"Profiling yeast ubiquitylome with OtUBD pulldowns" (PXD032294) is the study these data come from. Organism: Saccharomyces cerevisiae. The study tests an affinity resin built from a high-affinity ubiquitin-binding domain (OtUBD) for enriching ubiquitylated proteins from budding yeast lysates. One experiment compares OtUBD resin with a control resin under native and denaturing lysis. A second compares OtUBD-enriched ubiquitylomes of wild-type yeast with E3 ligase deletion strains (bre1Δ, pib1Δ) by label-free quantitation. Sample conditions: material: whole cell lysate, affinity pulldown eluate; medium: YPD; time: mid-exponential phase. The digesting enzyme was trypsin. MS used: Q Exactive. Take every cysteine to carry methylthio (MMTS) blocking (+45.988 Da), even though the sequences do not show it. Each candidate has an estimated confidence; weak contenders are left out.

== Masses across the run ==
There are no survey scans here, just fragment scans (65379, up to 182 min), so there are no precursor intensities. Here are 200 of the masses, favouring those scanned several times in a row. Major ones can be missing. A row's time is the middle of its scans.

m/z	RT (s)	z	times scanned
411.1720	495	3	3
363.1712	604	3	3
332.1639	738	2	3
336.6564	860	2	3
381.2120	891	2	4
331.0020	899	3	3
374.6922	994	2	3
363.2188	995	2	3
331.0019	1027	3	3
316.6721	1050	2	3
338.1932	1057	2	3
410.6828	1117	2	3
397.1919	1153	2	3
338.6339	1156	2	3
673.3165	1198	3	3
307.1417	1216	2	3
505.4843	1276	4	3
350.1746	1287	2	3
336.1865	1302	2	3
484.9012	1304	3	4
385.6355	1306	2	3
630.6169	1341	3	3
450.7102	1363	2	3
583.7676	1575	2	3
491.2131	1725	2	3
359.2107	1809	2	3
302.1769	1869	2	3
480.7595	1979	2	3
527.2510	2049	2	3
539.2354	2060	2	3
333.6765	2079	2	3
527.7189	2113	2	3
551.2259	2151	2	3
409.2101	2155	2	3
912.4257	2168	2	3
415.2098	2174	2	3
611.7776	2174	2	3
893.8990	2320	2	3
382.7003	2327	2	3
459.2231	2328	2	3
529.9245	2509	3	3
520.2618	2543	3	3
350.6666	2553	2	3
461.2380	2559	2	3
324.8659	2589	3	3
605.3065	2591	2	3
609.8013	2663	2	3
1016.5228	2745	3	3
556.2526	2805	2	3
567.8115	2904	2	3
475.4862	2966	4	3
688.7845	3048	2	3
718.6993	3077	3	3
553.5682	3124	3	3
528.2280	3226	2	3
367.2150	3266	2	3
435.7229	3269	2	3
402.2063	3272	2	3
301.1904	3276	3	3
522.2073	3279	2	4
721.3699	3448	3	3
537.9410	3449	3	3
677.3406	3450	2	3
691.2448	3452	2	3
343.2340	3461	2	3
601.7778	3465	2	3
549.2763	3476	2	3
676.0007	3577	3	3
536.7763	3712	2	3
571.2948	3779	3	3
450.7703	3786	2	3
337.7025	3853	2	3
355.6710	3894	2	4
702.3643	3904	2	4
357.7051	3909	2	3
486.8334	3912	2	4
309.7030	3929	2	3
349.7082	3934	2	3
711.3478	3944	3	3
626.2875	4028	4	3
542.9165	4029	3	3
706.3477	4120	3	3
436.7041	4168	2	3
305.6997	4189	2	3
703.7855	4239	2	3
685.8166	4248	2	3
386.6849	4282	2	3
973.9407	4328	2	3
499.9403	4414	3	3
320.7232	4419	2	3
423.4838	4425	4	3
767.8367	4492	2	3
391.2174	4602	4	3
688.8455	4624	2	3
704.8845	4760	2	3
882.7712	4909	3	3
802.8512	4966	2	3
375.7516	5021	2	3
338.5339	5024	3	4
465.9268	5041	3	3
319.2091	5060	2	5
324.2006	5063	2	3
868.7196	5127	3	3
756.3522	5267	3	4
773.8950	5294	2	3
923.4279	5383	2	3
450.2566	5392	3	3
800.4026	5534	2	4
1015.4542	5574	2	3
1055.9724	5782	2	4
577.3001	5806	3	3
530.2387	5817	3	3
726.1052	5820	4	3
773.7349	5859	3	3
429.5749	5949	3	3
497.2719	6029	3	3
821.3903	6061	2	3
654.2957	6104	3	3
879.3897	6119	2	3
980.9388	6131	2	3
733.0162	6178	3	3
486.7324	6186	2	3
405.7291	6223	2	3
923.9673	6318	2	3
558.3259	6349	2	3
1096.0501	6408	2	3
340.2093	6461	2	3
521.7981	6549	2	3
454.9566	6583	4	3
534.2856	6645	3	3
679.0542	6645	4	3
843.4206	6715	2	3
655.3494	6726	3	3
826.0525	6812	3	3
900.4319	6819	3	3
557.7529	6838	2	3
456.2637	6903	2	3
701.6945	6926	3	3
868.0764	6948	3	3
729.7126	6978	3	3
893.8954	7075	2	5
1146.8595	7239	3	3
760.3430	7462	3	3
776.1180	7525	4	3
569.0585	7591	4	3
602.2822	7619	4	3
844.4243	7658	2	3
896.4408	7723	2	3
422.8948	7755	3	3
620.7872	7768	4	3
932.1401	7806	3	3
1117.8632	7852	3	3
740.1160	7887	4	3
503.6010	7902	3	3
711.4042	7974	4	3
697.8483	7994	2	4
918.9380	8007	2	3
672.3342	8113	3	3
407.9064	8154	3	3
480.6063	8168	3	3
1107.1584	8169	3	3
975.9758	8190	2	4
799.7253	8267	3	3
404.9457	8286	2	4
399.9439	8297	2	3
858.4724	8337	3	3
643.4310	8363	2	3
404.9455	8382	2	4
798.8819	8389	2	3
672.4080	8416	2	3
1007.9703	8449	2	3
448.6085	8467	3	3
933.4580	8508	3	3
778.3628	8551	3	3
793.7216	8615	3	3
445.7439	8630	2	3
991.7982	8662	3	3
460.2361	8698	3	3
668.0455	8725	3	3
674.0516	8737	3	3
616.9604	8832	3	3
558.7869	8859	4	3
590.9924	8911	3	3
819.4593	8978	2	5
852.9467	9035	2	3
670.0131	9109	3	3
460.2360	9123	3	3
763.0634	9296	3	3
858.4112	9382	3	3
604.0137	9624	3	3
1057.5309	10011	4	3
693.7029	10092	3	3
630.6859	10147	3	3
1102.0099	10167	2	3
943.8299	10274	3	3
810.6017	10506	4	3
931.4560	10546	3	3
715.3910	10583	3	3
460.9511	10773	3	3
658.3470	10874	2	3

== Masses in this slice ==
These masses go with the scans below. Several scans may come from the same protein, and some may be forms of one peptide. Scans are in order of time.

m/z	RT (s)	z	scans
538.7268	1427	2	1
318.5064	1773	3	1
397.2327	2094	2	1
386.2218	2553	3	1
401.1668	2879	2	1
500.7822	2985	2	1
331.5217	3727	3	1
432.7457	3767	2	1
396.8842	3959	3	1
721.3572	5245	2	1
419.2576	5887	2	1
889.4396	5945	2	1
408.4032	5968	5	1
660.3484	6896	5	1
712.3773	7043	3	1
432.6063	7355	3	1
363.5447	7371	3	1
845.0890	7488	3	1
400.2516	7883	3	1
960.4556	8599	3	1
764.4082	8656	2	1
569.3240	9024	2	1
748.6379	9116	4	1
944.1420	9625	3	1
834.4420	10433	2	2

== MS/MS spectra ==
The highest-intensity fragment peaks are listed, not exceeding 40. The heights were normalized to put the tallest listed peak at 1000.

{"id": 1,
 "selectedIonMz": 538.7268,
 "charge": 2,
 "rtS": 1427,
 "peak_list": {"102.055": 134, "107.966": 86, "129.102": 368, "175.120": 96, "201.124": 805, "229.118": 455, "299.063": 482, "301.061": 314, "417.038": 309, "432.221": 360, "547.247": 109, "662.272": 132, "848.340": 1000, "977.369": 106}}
Assignment: VEGEDDGAER 0.99
From: Conserved oligomeric Golgi complex subunit 8 (COG8, Q04632)
Fragment annotation: immonium E at 102.055, y1 at 175.120, a2 at 201.124, b2 at 229.118, y4 at 432.221, y5 at 547.247, y6 at 662.272, y8 at 848.340, y9 at 977.369

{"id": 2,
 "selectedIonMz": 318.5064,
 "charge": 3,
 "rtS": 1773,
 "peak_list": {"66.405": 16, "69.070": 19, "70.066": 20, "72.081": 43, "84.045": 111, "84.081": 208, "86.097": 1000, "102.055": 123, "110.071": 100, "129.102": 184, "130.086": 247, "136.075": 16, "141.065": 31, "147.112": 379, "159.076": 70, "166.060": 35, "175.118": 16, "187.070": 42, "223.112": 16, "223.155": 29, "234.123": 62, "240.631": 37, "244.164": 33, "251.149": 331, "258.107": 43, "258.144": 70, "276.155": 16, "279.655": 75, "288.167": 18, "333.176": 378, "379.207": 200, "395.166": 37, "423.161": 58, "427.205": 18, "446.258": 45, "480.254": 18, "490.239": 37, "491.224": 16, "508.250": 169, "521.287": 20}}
Assignment: LHQELGEK 0.99
From: Increased sodium tolerance protein 2 (IST2, P38250)
Fragment annotation: immonium E-H2O at 84.045, immonium K-NH3 at 84.081, immonium L/I at 86.097, immonium E at 102.055, immonium H at 110.071, y1-H2O at 129.102, y1-NH3 at 130.086, y1 at 147.112, internal GE-CO at 159.076, internal GE at 187.070, a2 at 223.155, b2 at 251.149, internal QE at 258.107, y2-H2O at 258.144, y2 at 276.155, y3 at 333.176, b3 at 379.207, internal HQE at 395.166, y4 at 446.258, a4 at 480.254, b4-H2O at 490.239, b4-NH3 at 491.224, b4 at 508.250

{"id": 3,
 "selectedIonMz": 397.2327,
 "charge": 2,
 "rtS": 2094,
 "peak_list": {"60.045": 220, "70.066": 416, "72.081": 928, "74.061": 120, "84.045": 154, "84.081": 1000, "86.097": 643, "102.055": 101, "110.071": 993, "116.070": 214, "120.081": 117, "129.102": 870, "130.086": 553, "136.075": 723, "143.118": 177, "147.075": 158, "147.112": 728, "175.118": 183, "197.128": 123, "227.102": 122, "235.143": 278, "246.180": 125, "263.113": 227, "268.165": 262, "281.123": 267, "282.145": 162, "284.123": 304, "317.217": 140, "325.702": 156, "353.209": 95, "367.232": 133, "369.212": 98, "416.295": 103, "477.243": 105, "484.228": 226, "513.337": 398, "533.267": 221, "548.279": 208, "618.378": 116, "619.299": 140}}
Assignment: [Acetyl]-THPVAVK 0.99
From: Probable pseudouridine-5'-phosphatase YKL033W-A (YKL033W-A, Q86ZR7)
Fragment annotation: immonium P at 70.066, immonium V at 72.081, immonium T at 74.061, immonium K-NH3 at 84.081, immonium H at 110.071, a1 at 116.070, y1-H2O at 129.102, y1-NH3 at 130.086, y1 at 147.112, internal PV at 197.128, y2 at 246.180, b2-H2O at 263.113, internal PVA at 268.165, b2 at 281.123, y3 at 317.217, y6 2+ at 325.702, internal PVAV at 367.232, b4 at 477.243, y5 at 513.337, b5 at 548.279

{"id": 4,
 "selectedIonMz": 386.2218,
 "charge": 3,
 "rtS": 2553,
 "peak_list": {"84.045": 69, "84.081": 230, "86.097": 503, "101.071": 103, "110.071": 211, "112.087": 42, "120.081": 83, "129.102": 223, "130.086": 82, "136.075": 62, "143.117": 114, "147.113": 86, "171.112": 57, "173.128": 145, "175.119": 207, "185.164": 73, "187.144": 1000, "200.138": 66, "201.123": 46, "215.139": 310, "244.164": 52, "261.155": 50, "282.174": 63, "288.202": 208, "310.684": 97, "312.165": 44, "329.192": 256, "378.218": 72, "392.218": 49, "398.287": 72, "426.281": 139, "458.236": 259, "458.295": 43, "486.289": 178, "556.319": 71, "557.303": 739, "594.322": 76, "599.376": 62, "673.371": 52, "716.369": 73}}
Assignment: RVAVHGYLGGK 0.90
From: Chromatin structure-remodeling complex protein RSC14 (LDB7, P38210)
Fragment annotation: immonium K-NH3 at 84.081, immonium L/I at 86.097, immonium H at 110.071, immonium R-NH3 at 112.087, b2-NH3 2+ at 120.081, y1-H2O at 129.102, y1-NH3 at 130.086, immonium Y at 136.075, y1 at 147.113, y3 at 261.155, b5 2+ at 282.174, b6 2+ at 310.684, b7 2+ at 392.218, a4 at 398.287, b4 at 426.281, y6 at 594.322

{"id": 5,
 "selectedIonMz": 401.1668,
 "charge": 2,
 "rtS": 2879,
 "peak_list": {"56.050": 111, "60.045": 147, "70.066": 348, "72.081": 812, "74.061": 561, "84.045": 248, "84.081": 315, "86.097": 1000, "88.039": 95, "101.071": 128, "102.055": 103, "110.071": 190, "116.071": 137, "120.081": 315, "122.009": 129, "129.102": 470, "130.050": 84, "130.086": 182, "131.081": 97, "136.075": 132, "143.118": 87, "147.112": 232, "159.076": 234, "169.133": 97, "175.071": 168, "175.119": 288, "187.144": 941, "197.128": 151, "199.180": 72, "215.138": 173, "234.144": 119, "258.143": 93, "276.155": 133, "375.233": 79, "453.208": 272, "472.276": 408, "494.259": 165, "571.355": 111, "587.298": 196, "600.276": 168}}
Assignment: TGCPYSK 0.98
From: Monothiol glutaredoxin-7 (GRX7, P38068)
Fragment annotation: immonium S at 60.045, immonium P at 70.066, a1 at 74.061, immonium K-NH3 at 84.081, y1-H2O at 129.102, y1-NH3 at 130.086, a2 at 131.081, immonium Y at 136.075, y1 at 147.112, b2 at 159.076, y2 at 234.144, y4 at 494.259

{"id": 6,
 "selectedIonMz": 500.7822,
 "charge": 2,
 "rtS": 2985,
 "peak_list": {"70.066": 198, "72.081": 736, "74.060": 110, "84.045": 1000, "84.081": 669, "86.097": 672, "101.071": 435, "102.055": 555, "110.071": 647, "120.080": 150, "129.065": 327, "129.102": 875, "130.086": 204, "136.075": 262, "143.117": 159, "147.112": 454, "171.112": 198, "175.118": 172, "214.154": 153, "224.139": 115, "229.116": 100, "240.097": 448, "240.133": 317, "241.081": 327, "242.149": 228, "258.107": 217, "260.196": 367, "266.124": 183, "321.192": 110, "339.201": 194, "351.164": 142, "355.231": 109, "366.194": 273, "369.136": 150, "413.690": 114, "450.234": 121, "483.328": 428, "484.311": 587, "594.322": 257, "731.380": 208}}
Assignment: VAVHGYLGGK 0.90
From: Chromatin structure-remodeling complex protein RSC14 (LDB7, P38210)
Fragment annotation: immonium V at 72.081, immonium K-NH3 at 84.081, immonium L/I at 86.097, immonium H at 110.071, y1-H2O at 129.102, y1-NH3 at 130.086, immonium Y at 136.075, a2 at 143.117, y1 at 147.112, b2 at 171.112, y7 2+ at 366.194, y6 at 594.322, y7 at 731.380

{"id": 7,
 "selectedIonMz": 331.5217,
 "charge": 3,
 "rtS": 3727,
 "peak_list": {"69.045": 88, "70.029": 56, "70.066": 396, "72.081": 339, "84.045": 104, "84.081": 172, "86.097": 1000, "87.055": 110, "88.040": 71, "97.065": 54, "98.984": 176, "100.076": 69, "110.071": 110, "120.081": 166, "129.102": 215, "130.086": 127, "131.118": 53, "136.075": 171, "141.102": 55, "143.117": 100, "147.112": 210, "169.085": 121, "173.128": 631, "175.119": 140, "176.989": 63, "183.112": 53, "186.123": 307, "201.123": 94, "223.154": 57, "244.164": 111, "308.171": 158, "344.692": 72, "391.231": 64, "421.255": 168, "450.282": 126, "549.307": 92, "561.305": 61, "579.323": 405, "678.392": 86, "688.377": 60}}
Assignment: SLNVEFKR 0.99
From: Increased sodium tolerance protein 2 (IST2, P38250)
Fragment annotation: immonium V at 72.081, immonium E-H2O at 84.045, immonium K-NH3 at 84.081, immonium L/I at 86.097, immonium N at 87.055, immonium F at 120.081, a2 at 173.128, y1 at 175.119, b2-H2O at 183.112, b2 at 201.123, y3 at 450.282, y4 at 579.323, y5 at 678.392

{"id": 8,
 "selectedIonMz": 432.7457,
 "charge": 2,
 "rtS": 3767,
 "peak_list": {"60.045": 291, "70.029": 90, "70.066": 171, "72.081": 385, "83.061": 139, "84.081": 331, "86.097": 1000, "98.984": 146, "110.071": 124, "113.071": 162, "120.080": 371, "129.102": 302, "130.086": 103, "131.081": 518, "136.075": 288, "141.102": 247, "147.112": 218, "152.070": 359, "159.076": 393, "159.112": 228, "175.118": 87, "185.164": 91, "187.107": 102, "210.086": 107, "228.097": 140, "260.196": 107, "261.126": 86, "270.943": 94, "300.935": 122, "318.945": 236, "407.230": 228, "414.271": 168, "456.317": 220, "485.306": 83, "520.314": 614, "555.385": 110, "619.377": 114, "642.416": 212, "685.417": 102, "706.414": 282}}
Assignment: ASSVIM[Oxidation]LK 0.99
From: Increased sodium tolerance protein 2 (IST2, P38250)
Fragment annotation: immonium S at 60.045, immonium V at 72.081, immonium K-NH3 at 84.081, immonium L/I at 86.097, y1-H2O at 129.102, y1-NH3 at 130.086, a2 at 131.081, y1 at 147.112, b2 at 159.076, internal SV-CO at 159.112, internal SV at 187.107, b3-H2O at 228.097, y2 at 260.196, internal IM[Oxidation] at 261.126, y3 at 407.230, y4-CH4SO at 456.317, y4 at 520.314, y5-CH4SO at 555.385, y5 at 619.377, y6-CH4SO at 642.416, y6 at 706.414

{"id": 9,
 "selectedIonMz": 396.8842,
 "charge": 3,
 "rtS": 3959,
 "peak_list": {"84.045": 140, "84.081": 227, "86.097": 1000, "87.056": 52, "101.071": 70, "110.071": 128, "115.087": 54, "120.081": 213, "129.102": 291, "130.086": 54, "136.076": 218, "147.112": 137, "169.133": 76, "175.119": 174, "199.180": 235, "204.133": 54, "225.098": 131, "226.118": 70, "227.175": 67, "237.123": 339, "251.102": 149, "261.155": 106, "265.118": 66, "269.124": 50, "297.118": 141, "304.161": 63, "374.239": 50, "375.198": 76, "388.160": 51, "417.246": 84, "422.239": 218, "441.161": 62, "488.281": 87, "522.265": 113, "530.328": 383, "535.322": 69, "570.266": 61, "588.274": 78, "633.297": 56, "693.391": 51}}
Assignment: LSHYSINLNK 0.99
From: Protein transport protein SEC39 (SEC39, Q12745)
Fragment annotation: immonium K-NH3 at 84.081, immonium L/I at 86.097, immonium N at 87.056, immonium H at 110.071, y1-H2O at 129.102, y1-NH3 at 130.086, immonium Y at 136.076, y1 at 147.112, y2 at 261.155, y3 at 374.239, internal SHY at 388.160, y4 at 488.281, b5-H2O at 570.266, b5 at 588.274

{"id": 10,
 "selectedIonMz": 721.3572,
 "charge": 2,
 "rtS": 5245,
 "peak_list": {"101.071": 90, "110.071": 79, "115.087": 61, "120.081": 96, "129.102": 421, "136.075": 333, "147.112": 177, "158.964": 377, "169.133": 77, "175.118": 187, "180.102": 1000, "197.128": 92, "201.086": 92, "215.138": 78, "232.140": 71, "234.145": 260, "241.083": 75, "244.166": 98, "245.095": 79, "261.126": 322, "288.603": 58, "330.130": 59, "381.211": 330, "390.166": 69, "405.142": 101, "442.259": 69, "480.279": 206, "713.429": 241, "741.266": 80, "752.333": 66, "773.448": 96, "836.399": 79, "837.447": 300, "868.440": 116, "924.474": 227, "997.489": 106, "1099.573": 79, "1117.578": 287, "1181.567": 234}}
Assignment: IM[Oxidation]EQSPM[Oxidation]IVFSK 0.99
From: Monothiol glutaredoxin-7 (GRX7, P38068)
Fragment annotation: immonium Q at 101.071, immonium F at 120.081, y1-H2O at 129.102, y1 at 147.112, b2-CH4SO at 197.128, y2 at 234.145, b2 at 261.126, y3 at 381.211, b3 at 390.166, internal M[Oxidation]EQ at 405.142, y4 at 480.279, y7-CH4SO at 773.448, y7 at 837.447, y8 at 924.474, y10-CH4SO at 1117.578, y10 at 1181.567

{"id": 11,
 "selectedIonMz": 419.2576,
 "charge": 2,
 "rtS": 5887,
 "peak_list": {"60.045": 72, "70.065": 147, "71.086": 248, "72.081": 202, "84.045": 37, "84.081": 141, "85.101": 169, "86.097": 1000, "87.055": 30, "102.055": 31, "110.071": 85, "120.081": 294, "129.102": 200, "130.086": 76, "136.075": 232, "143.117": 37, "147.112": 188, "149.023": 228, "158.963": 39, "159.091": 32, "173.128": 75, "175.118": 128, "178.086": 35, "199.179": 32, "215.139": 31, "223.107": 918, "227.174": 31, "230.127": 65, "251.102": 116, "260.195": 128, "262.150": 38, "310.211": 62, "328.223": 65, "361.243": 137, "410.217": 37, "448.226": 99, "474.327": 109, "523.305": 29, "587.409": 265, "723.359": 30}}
Assignment: SYLITLK 0.99
From: Leucine carboxyl methyltransferase 1 (PPM1, Q04081)
Fragment annotation: a1 at 60.045, immonium K-NH3 at 84.081, immonium L/I at 86.097, y1-H2O at 129.102, y1-NH3 at 130.086, immonium Y at 136.075, y1 at 147.112, internal LI-CO at 199.179, internal IT at 215.139, a2 at 223.107, internal LI at 227.174, b2 at 251.102, y2 at 260.195, internal LIT-H2O at 310.211, internal LIT at 328.223, y3 at 361.243, y4 at 474.327, y5 at 587.409

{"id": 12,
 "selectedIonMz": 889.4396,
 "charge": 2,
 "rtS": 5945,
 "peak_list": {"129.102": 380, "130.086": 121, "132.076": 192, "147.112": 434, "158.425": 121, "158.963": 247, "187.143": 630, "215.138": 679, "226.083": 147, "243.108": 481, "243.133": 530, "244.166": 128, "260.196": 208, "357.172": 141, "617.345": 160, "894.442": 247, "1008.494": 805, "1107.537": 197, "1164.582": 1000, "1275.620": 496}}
Assignment: unidentified

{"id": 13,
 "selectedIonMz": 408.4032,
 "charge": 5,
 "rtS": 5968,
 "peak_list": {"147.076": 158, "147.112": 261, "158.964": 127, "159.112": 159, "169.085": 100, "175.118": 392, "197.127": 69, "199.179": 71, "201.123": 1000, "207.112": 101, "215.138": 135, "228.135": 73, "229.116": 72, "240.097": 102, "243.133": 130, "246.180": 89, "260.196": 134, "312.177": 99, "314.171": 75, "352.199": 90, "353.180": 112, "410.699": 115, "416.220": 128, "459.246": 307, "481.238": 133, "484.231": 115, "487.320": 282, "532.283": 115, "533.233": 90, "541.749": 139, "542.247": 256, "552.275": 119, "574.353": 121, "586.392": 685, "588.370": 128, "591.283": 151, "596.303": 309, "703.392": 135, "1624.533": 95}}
Assignment: QQLEALSSVDFSHHFHR 0.99
From: Chromatin structure-remodeling complex protein RSC14 (LDB7, P38210)
Fragment annotation: y1 at 175.118, b2-NH3 at 240.097, y2 at 312.177, internal LEA at 314.171, b3-H2O at 352.199, b3-NH3 at 353.180, y6 2+ at 410.699, y3 at 459.246, b4-H2O at 481.238, y7 2+ at 484.231, y8-NH3 2+ at 533.233, y8 2+ at 541.749, b5-H2O at 552.275, y9 2+ at 591.283, y4 at 596.303

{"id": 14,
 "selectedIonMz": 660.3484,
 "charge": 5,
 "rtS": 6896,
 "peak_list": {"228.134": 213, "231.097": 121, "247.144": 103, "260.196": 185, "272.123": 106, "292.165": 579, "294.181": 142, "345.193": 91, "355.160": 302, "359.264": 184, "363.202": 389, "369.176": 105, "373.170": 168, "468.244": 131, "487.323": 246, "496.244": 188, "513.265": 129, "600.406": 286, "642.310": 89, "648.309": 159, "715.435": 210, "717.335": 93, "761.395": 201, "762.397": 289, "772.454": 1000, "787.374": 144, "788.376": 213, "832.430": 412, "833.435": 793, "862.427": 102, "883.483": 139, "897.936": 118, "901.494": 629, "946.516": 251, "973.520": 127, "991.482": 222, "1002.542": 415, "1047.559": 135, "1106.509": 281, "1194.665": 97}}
Assignment: no peptide assigned

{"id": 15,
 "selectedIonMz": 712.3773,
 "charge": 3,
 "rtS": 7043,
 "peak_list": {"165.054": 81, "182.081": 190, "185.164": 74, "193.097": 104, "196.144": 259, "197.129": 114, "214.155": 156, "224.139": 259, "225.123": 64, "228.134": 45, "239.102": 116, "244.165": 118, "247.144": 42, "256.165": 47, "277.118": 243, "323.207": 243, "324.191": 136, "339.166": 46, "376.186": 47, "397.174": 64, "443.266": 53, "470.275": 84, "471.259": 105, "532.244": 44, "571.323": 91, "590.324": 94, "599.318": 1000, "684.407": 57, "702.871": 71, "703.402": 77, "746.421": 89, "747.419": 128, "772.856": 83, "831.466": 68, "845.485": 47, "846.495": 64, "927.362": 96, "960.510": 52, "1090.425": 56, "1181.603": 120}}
Assignment: LKYPEELSNVEQINTSLR with an M+2 precursor 0.50; or LKYPEELSN[Deamidated]VEQINTSLR with an M+1 precursor 0.10
Deamidation and a 13C precursor both add about 1 Da.
From: Serine/threonine-protein kinase PRR1 (PRR1, P28708), if the peptide is right
Fragment annotation for the first candidate: y5 at 590.324, y6 at 703.402, y7 at 831.466, b8 at 960.510

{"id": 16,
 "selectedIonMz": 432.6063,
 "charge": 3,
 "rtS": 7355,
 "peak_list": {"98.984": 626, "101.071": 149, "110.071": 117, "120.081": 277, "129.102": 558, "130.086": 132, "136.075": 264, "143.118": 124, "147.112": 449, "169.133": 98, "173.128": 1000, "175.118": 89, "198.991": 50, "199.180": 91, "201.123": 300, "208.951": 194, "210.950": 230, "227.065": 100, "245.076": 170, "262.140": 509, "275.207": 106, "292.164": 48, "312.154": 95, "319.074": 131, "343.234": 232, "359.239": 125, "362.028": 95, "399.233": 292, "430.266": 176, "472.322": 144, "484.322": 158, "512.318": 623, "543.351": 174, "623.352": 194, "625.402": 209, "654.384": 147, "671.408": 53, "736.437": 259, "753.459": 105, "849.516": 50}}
Assignment: RLELLQLSPVK 0.99
From: Structural maintenance of chromosomes protein 4 (SMC4, Q12267)
Fragment annotation: immonium Q at 101.071, y1-H2O at 129.102, y1-NH3 at 130.086, y1 at 147.112, y3 at 343.234, b3 at 399.233, y4 at 430.266, a4 at 484.322, b4 at 512.318, y5 at 543.351, b5 at 625.402, y6-NH3 at 654.384, y6 at 671.408, b6-NH3 at 736.437, b6 at 753.459, b7-NH3 at 849.516

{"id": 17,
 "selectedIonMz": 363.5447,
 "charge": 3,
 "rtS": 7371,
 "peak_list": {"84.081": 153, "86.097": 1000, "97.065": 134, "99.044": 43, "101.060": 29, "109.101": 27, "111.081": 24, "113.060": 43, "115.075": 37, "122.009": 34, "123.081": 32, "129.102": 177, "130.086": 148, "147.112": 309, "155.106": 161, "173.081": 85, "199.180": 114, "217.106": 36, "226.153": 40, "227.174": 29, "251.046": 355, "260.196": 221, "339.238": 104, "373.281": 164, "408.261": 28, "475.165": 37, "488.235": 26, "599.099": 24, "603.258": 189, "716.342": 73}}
Assignment: KPLCDLIIK 0.99
From: Serine/threonine-protein kinase PRR1 (PRR1, P28708)
Fragment annotation: immonium K-NH3 at 84.081, immonium L/I at 86.097, y1-H2O at 129.102, y1-NH3 at 130.086, y1 at 147.112, internal LI-CO at 199.180, b2 at 226.153, internal LI at 227.174, y2 at 260.196, b3 at 339.238, y3 at 373.281, internal PLCD at 475.165, b4 at 488.235, b5 at 603.258, b6 at 716.342

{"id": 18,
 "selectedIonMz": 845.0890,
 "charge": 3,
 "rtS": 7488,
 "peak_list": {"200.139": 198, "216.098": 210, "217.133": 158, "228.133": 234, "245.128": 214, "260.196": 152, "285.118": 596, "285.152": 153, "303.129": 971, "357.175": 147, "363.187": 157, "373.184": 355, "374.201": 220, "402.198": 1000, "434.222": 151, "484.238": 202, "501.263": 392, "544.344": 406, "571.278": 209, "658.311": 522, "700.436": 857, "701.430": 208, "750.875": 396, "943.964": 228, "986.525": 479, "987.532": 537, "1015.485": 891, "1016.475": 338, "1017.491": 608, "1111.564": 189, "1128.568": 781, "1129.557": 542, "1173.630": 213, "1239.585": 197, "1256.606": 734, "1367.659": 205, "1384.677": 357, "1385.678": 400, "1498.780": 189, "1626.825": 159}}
Assignment: SSQVVFSATELQQLTQQSHATDK 0.99
From: Chromatin structure-remodeling complex protein RSC14 (LDB7, P38210)
Fragment annotation: internal QV-CO at 200.139, internal SQ at 216.098, internal QV at 228.133, b3-H2O at 285.118, b3 at 303.129, y3 at 363.187, a4 at 374.201, b4 at 402.198, y4 at 434.222, b5-NH3 at 484.238, b5 at 501.263, y5 at 571.278, y6 at 658.311, y9 at 1015.485, y10 at 1128.568, y11-NH3 at 1239.585, y11 at 1256.606, y12-NH3 at 1367.659, y12 at 1384.677, y12 iso1 at 1385.678, y14 at 1626.825

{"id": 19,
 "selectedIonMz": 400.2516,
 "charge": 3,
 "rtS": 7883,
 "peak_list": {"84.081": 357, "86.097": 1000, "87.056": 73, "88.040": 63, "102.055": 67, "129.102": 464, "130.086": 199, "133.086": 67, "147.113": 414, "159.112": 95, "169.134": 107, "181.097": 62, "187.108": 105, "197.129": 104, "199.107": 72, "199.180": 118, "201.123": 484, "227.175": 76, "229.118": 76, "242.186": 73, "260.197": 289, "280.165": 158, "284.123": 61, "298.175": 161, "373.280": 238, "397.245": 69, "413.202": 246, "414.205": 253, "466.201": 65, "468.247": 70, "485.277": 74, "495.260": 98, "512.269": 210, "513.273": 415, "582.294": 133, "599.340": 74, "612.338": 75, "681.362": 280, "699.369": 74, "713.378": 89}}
Assignment: DLKLENILLK 0.99
From: Serine/threonine-protein kinase PRR1 (PRR1, P28708)
Fragment annotation: immonium K-NH3 at 84.081, immonium L/I at 86.097, immonium N at 87.056, a1 at 88.040, immonium E at 102.055, y1-H2O at 129.102, y1-NH3 at 130.086, y1 at 147.113, internal IL-CO at 199.180, a2 at 201.123, internal IL at 227.175, b2 at 229.118, y2-H2O at 242.186, y2 at 260.197, y3 at 373.280, b5 at 599.340, b6 at 713.378

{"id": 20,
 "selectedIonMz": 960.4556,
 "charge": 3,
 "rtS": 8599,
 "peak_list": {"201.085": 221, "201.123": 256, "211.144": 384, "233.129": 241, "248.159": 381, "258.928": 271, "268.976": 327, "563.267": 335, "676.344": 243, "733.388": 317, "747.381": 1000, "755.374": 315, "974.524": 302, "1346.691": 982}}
Assignment: METNVNQAPYAAENPFQNIALAEDTK 0.60
From: Sterol esterase 2 (YEH2, Q07950), if the peptide is right
Fragment annotation: internal AE at 201.085, y2 at 248.159, y5 at 563.267, y6 at 676.344, y7 at 747.381, y9 at 974.524, y12 at 1346.691

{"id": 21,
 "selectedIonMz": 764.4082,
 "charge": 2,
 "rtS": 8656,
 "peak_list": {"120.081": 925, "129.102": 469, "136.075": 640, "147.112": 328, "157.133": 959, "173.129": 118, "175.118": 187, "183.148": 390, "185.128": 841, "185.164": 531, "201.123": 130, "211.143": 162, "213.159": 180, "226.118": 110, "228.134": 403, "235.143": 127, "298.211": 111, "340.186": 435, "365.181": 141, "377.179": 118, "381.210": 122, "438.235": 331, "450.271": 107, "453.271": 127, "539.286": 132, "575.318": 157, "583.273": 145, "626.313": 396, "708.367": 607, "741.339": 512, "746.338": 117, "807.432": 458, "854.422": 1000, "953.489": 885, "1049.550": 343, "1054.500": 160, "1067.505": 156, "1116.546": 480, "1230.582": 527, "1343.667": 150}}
Assignment: ALINYVLDSTGYAK 0.99
From: Sterol esterase 2 (YEH2, Q07950)
Fragment annotation: y1-H2O at 129.102, immonium Y at 136.075, y1 at 147.112, a2 at 157.133, b2 at 185.128, internal VL-CO at 185.164, y2-NH3 at 201.123, internal VL at 213.159, internal IN at 228.134, b3 at 298.211, internal NYV at 377.179, y3 at 381.210, y4 at 438.235, y5 at 539.286, b5 at 575.318, y6 at 626.313, y7 at 741.339, y8 at 854.422, y9 at 953.489, y10 at 1116.546, y11 at 1230.582, y12 at 1343.667

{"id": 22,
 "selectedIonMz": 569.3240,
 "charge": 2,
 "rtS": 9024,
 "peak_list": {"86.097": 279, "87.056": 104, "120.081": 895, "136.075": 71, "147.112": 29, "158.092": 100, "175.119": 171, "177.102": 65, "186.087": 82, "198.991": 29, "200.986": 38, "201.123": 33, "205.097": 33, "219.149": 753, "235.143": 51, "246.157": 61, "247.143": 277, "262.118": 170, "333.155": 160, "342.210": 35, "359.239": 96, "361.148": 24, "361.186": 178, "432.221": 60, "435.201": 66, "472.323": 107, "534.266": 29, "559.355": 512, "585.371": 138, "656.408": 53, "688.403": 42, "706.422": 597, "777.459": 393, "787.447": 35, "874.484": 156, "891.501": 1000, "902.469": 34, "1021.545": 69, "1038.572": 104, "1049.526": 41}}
Assignment: VFNAFSILAR 0.99
From: Increased sodium tolerance protein 2 (IST2, P38250)
Fragment annotation: immonium L/I at 86.097, immonium N at 87.056, immonium F at 120.081, y1-NH3 at 158.092, y1 at 175.119, internal NA at 186.087, internal SI at 201.123, a2 at 219.149, y2 at 246.157, b2 at 247.143, internal FN at 262.118, internal FNA at 333.155, y3-NH3 at 342.210, y3 at 359.239, b3 at 361.186, b4 at 432.221, y4 at 472.323, y5 at 559.355, y6 at 706.422, y7 at 777.459, b8-H2O at 874.484, y8 at 891.501, y9-NH3 at 1021.545, y9 at 1038.572

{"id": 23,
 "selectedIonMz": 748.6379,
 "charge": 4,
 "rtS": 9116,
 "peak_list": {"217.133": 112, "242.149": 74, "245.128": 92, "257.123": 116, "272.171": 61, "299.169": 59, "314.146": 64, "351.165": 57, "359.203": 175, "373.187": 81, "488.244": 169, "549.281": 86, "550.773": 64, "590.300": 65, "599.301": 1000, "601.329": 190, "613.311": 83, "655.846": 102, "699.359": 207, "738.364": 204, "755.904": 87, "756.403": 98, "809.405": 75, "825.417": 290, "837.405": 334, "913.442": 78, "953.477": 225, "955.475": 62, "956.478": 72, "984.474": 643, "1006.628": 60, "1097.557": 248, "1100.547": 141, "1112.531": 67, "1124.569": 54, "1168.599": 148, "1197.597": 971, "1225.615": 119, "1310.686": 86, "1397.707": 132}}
Assignment: AALETHDVFLAGAGQLSLPFQSHIESPR 0.99
From: Chromatin structure-remodeling complex protein RSC14 (LDB7, P38210)
Fragment annotation: internal PF-CO at 217.133, internal QL at 242.149, internal PF at 245.128, internal AGQ at 257.123, y2 at 272.171, internal GQL at 299.169, internal GAGQ at 314.146, y3 at 359.203, internal PFQ at 373.187, y4 at 488.244, b10 2+ at 549.281, y9 2+ at 550.773, y10-H2O 2+ at 590.300, y10 2+ at 599.301, y5 at 601.329, b12 2+ at 613.311, y11 2+ at 655.846, y12 2+ at 699.359, y13 2+ at 755.904, y13 2+ iso1 at 756.403, y7 at 825.417, b8 at 837.405, y8 at 953.477, a9 at 956.478, b9 at 984.474, b10 at 1097.557, y9 at 1100.547, b11 at 1168.599, y10 at 1197.597, b12 at 1225.615, y11 at 1310.686, y12 at 1397.707

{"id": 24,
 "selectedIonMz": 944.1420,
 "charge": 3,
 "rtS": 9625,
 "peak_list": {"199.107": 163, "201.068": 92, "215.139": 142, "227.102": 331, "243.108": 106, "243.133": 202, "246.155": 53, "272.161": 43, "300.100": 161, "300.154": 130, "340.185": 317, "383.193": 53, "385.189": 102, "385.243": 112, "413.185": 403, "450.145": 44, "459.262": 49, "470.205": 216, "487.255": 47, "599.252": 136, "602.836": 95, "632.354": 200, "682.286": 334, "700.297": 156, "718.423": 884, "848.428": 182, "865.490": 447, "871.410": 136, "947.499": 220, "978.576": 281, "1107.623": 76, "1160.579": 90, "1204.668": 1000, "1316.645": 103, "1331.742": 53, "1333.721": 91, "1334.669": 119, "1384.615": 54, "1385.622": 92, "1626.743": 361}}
Assignment: LEGLAFSHGTFSSYEPELFPGLIYR 0.90
From: TATA-box-binding protein (SPT15, P13393)
Fragment annotation: internal EP-CO at 199.107, a2 at 215.139, internal EP at 227.102, b2 at 243.133, a3 at 272.161, b3 at 300.154, internal PEL at 340.185, internal PELF at 487.255, y10 2+ at 602.836, y6 at 718.423, y7 at 865.490, y8 at 978.576, y9 at 1107.623, b11 at 1160.579, y10 at 1204.668, y11 at 1333.721, b15 at 1626.743

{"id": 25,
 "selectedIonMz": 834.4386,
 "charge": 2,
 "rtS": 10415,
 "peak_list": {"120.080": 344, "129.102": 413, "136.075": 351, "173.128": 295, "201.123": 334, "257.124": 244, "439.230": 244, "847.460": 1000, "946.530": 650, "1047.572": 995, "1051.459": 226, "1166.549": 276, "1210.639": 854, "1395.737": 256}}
Assignment: KGSANEKLHQELGEK 0.60
From: Increased sodium tolerance protein 2 (IST2, P38250), if the peptide is right
Fragment annotation: y1-H2O at 129.102, y10 at 1210.639, y12 at 1395.737

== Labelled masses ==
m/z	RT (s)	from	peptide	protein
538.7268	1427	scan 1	VEGEDDGAER	COG8
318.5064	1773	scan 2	LHQELGEK	IST2
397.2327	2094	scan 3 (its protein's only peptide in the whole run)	[Acetyl]-THPVAVK	YKL033W-A (rests on one peptide)
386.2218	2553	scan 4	RVAVHGYLGGK	LDB7
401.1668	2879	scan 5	TGCPYSK	GRX7
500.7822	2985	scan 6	VAVHGYLGGK	LDB7
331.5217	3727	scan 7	SLNVEFKR	IST2
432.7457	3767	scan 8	ASSVIM[Oxidation]LK	IST2
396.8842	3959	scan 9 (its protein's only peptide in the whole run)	LSHYSINLNK	SEC39 (rests on one peptide)
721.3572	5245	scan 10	IM[Oxidation]EQSPM[Oxidation]IVFSK	GRX7
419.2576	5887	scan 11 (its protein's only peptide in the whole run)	SYLITLK	PPM1 (rests on one peptide)
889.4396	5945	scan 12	not assigned	-
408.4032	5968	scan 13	QQLEALSSVDFSHHFHR	LDB7
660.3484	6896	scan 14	not assigned	-
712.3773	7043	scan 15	LKYPEELSNVEQINTSLR with an M+2 precursor (uncertain)	PRR1, if the peptide is right
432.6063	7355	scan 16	RLELLQLSPVK	SMC4
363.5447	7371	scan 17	KPLCDLIIK	PRR1
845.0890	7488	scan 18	SSQVVFSATELQQLTQQSHATDK	LDB7
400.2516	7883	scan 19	DLKLENILLK	PRR1
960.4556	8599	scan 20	METNVNQAPYAAENPFQNIALAEDTK (uncertain)	YEH2, if the peptide is right
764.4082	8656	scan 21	ALINYVLDSTGYAK	YEH2
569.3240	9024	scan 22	VFNAFSILAR	IST2
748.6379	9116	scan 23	AALETHDVFLAGAGQLSLPFQSHIESPR	LDB7
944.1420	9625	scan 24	LEGLAFSHGTFSSYEPELFPGLIYR	SPT15
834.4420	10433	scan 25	KGSANEKLHQELGEK (uncertain)	IST2, if the peptide is right

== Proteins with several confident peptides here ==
- Scans 2, 7, 8 and 22: 4 peptides of Increased sodium tolerance protein 2 (IST2, P38250). These scans cover residues 26-33, 207-214, 336-345 and 643-650 of its 946 residues. Scan 25 may belong here too.
- Scans 4, 6, 13, 18 and 23: 5 peptides of Chromatin structure-remodeling complex protein RSC14 (LDB7, P38210). These scans cover residues 21-43, 60-70, 95-111 and 117-144 of its 180 residues.
- Scans 5 and 10: 2 peptides of Monothiol glutaredoxin-7 (GRX7, P38068). These scans cover residues 94-112 of its 203 residues.
- Scans 17 and 19: 2 peptides of Serine/threonine-protein kinase PRR1 (PRR1, P28708). These scans cover residues 287-295 and 354-363 of its 518 residues. Scan 15 may belong here too.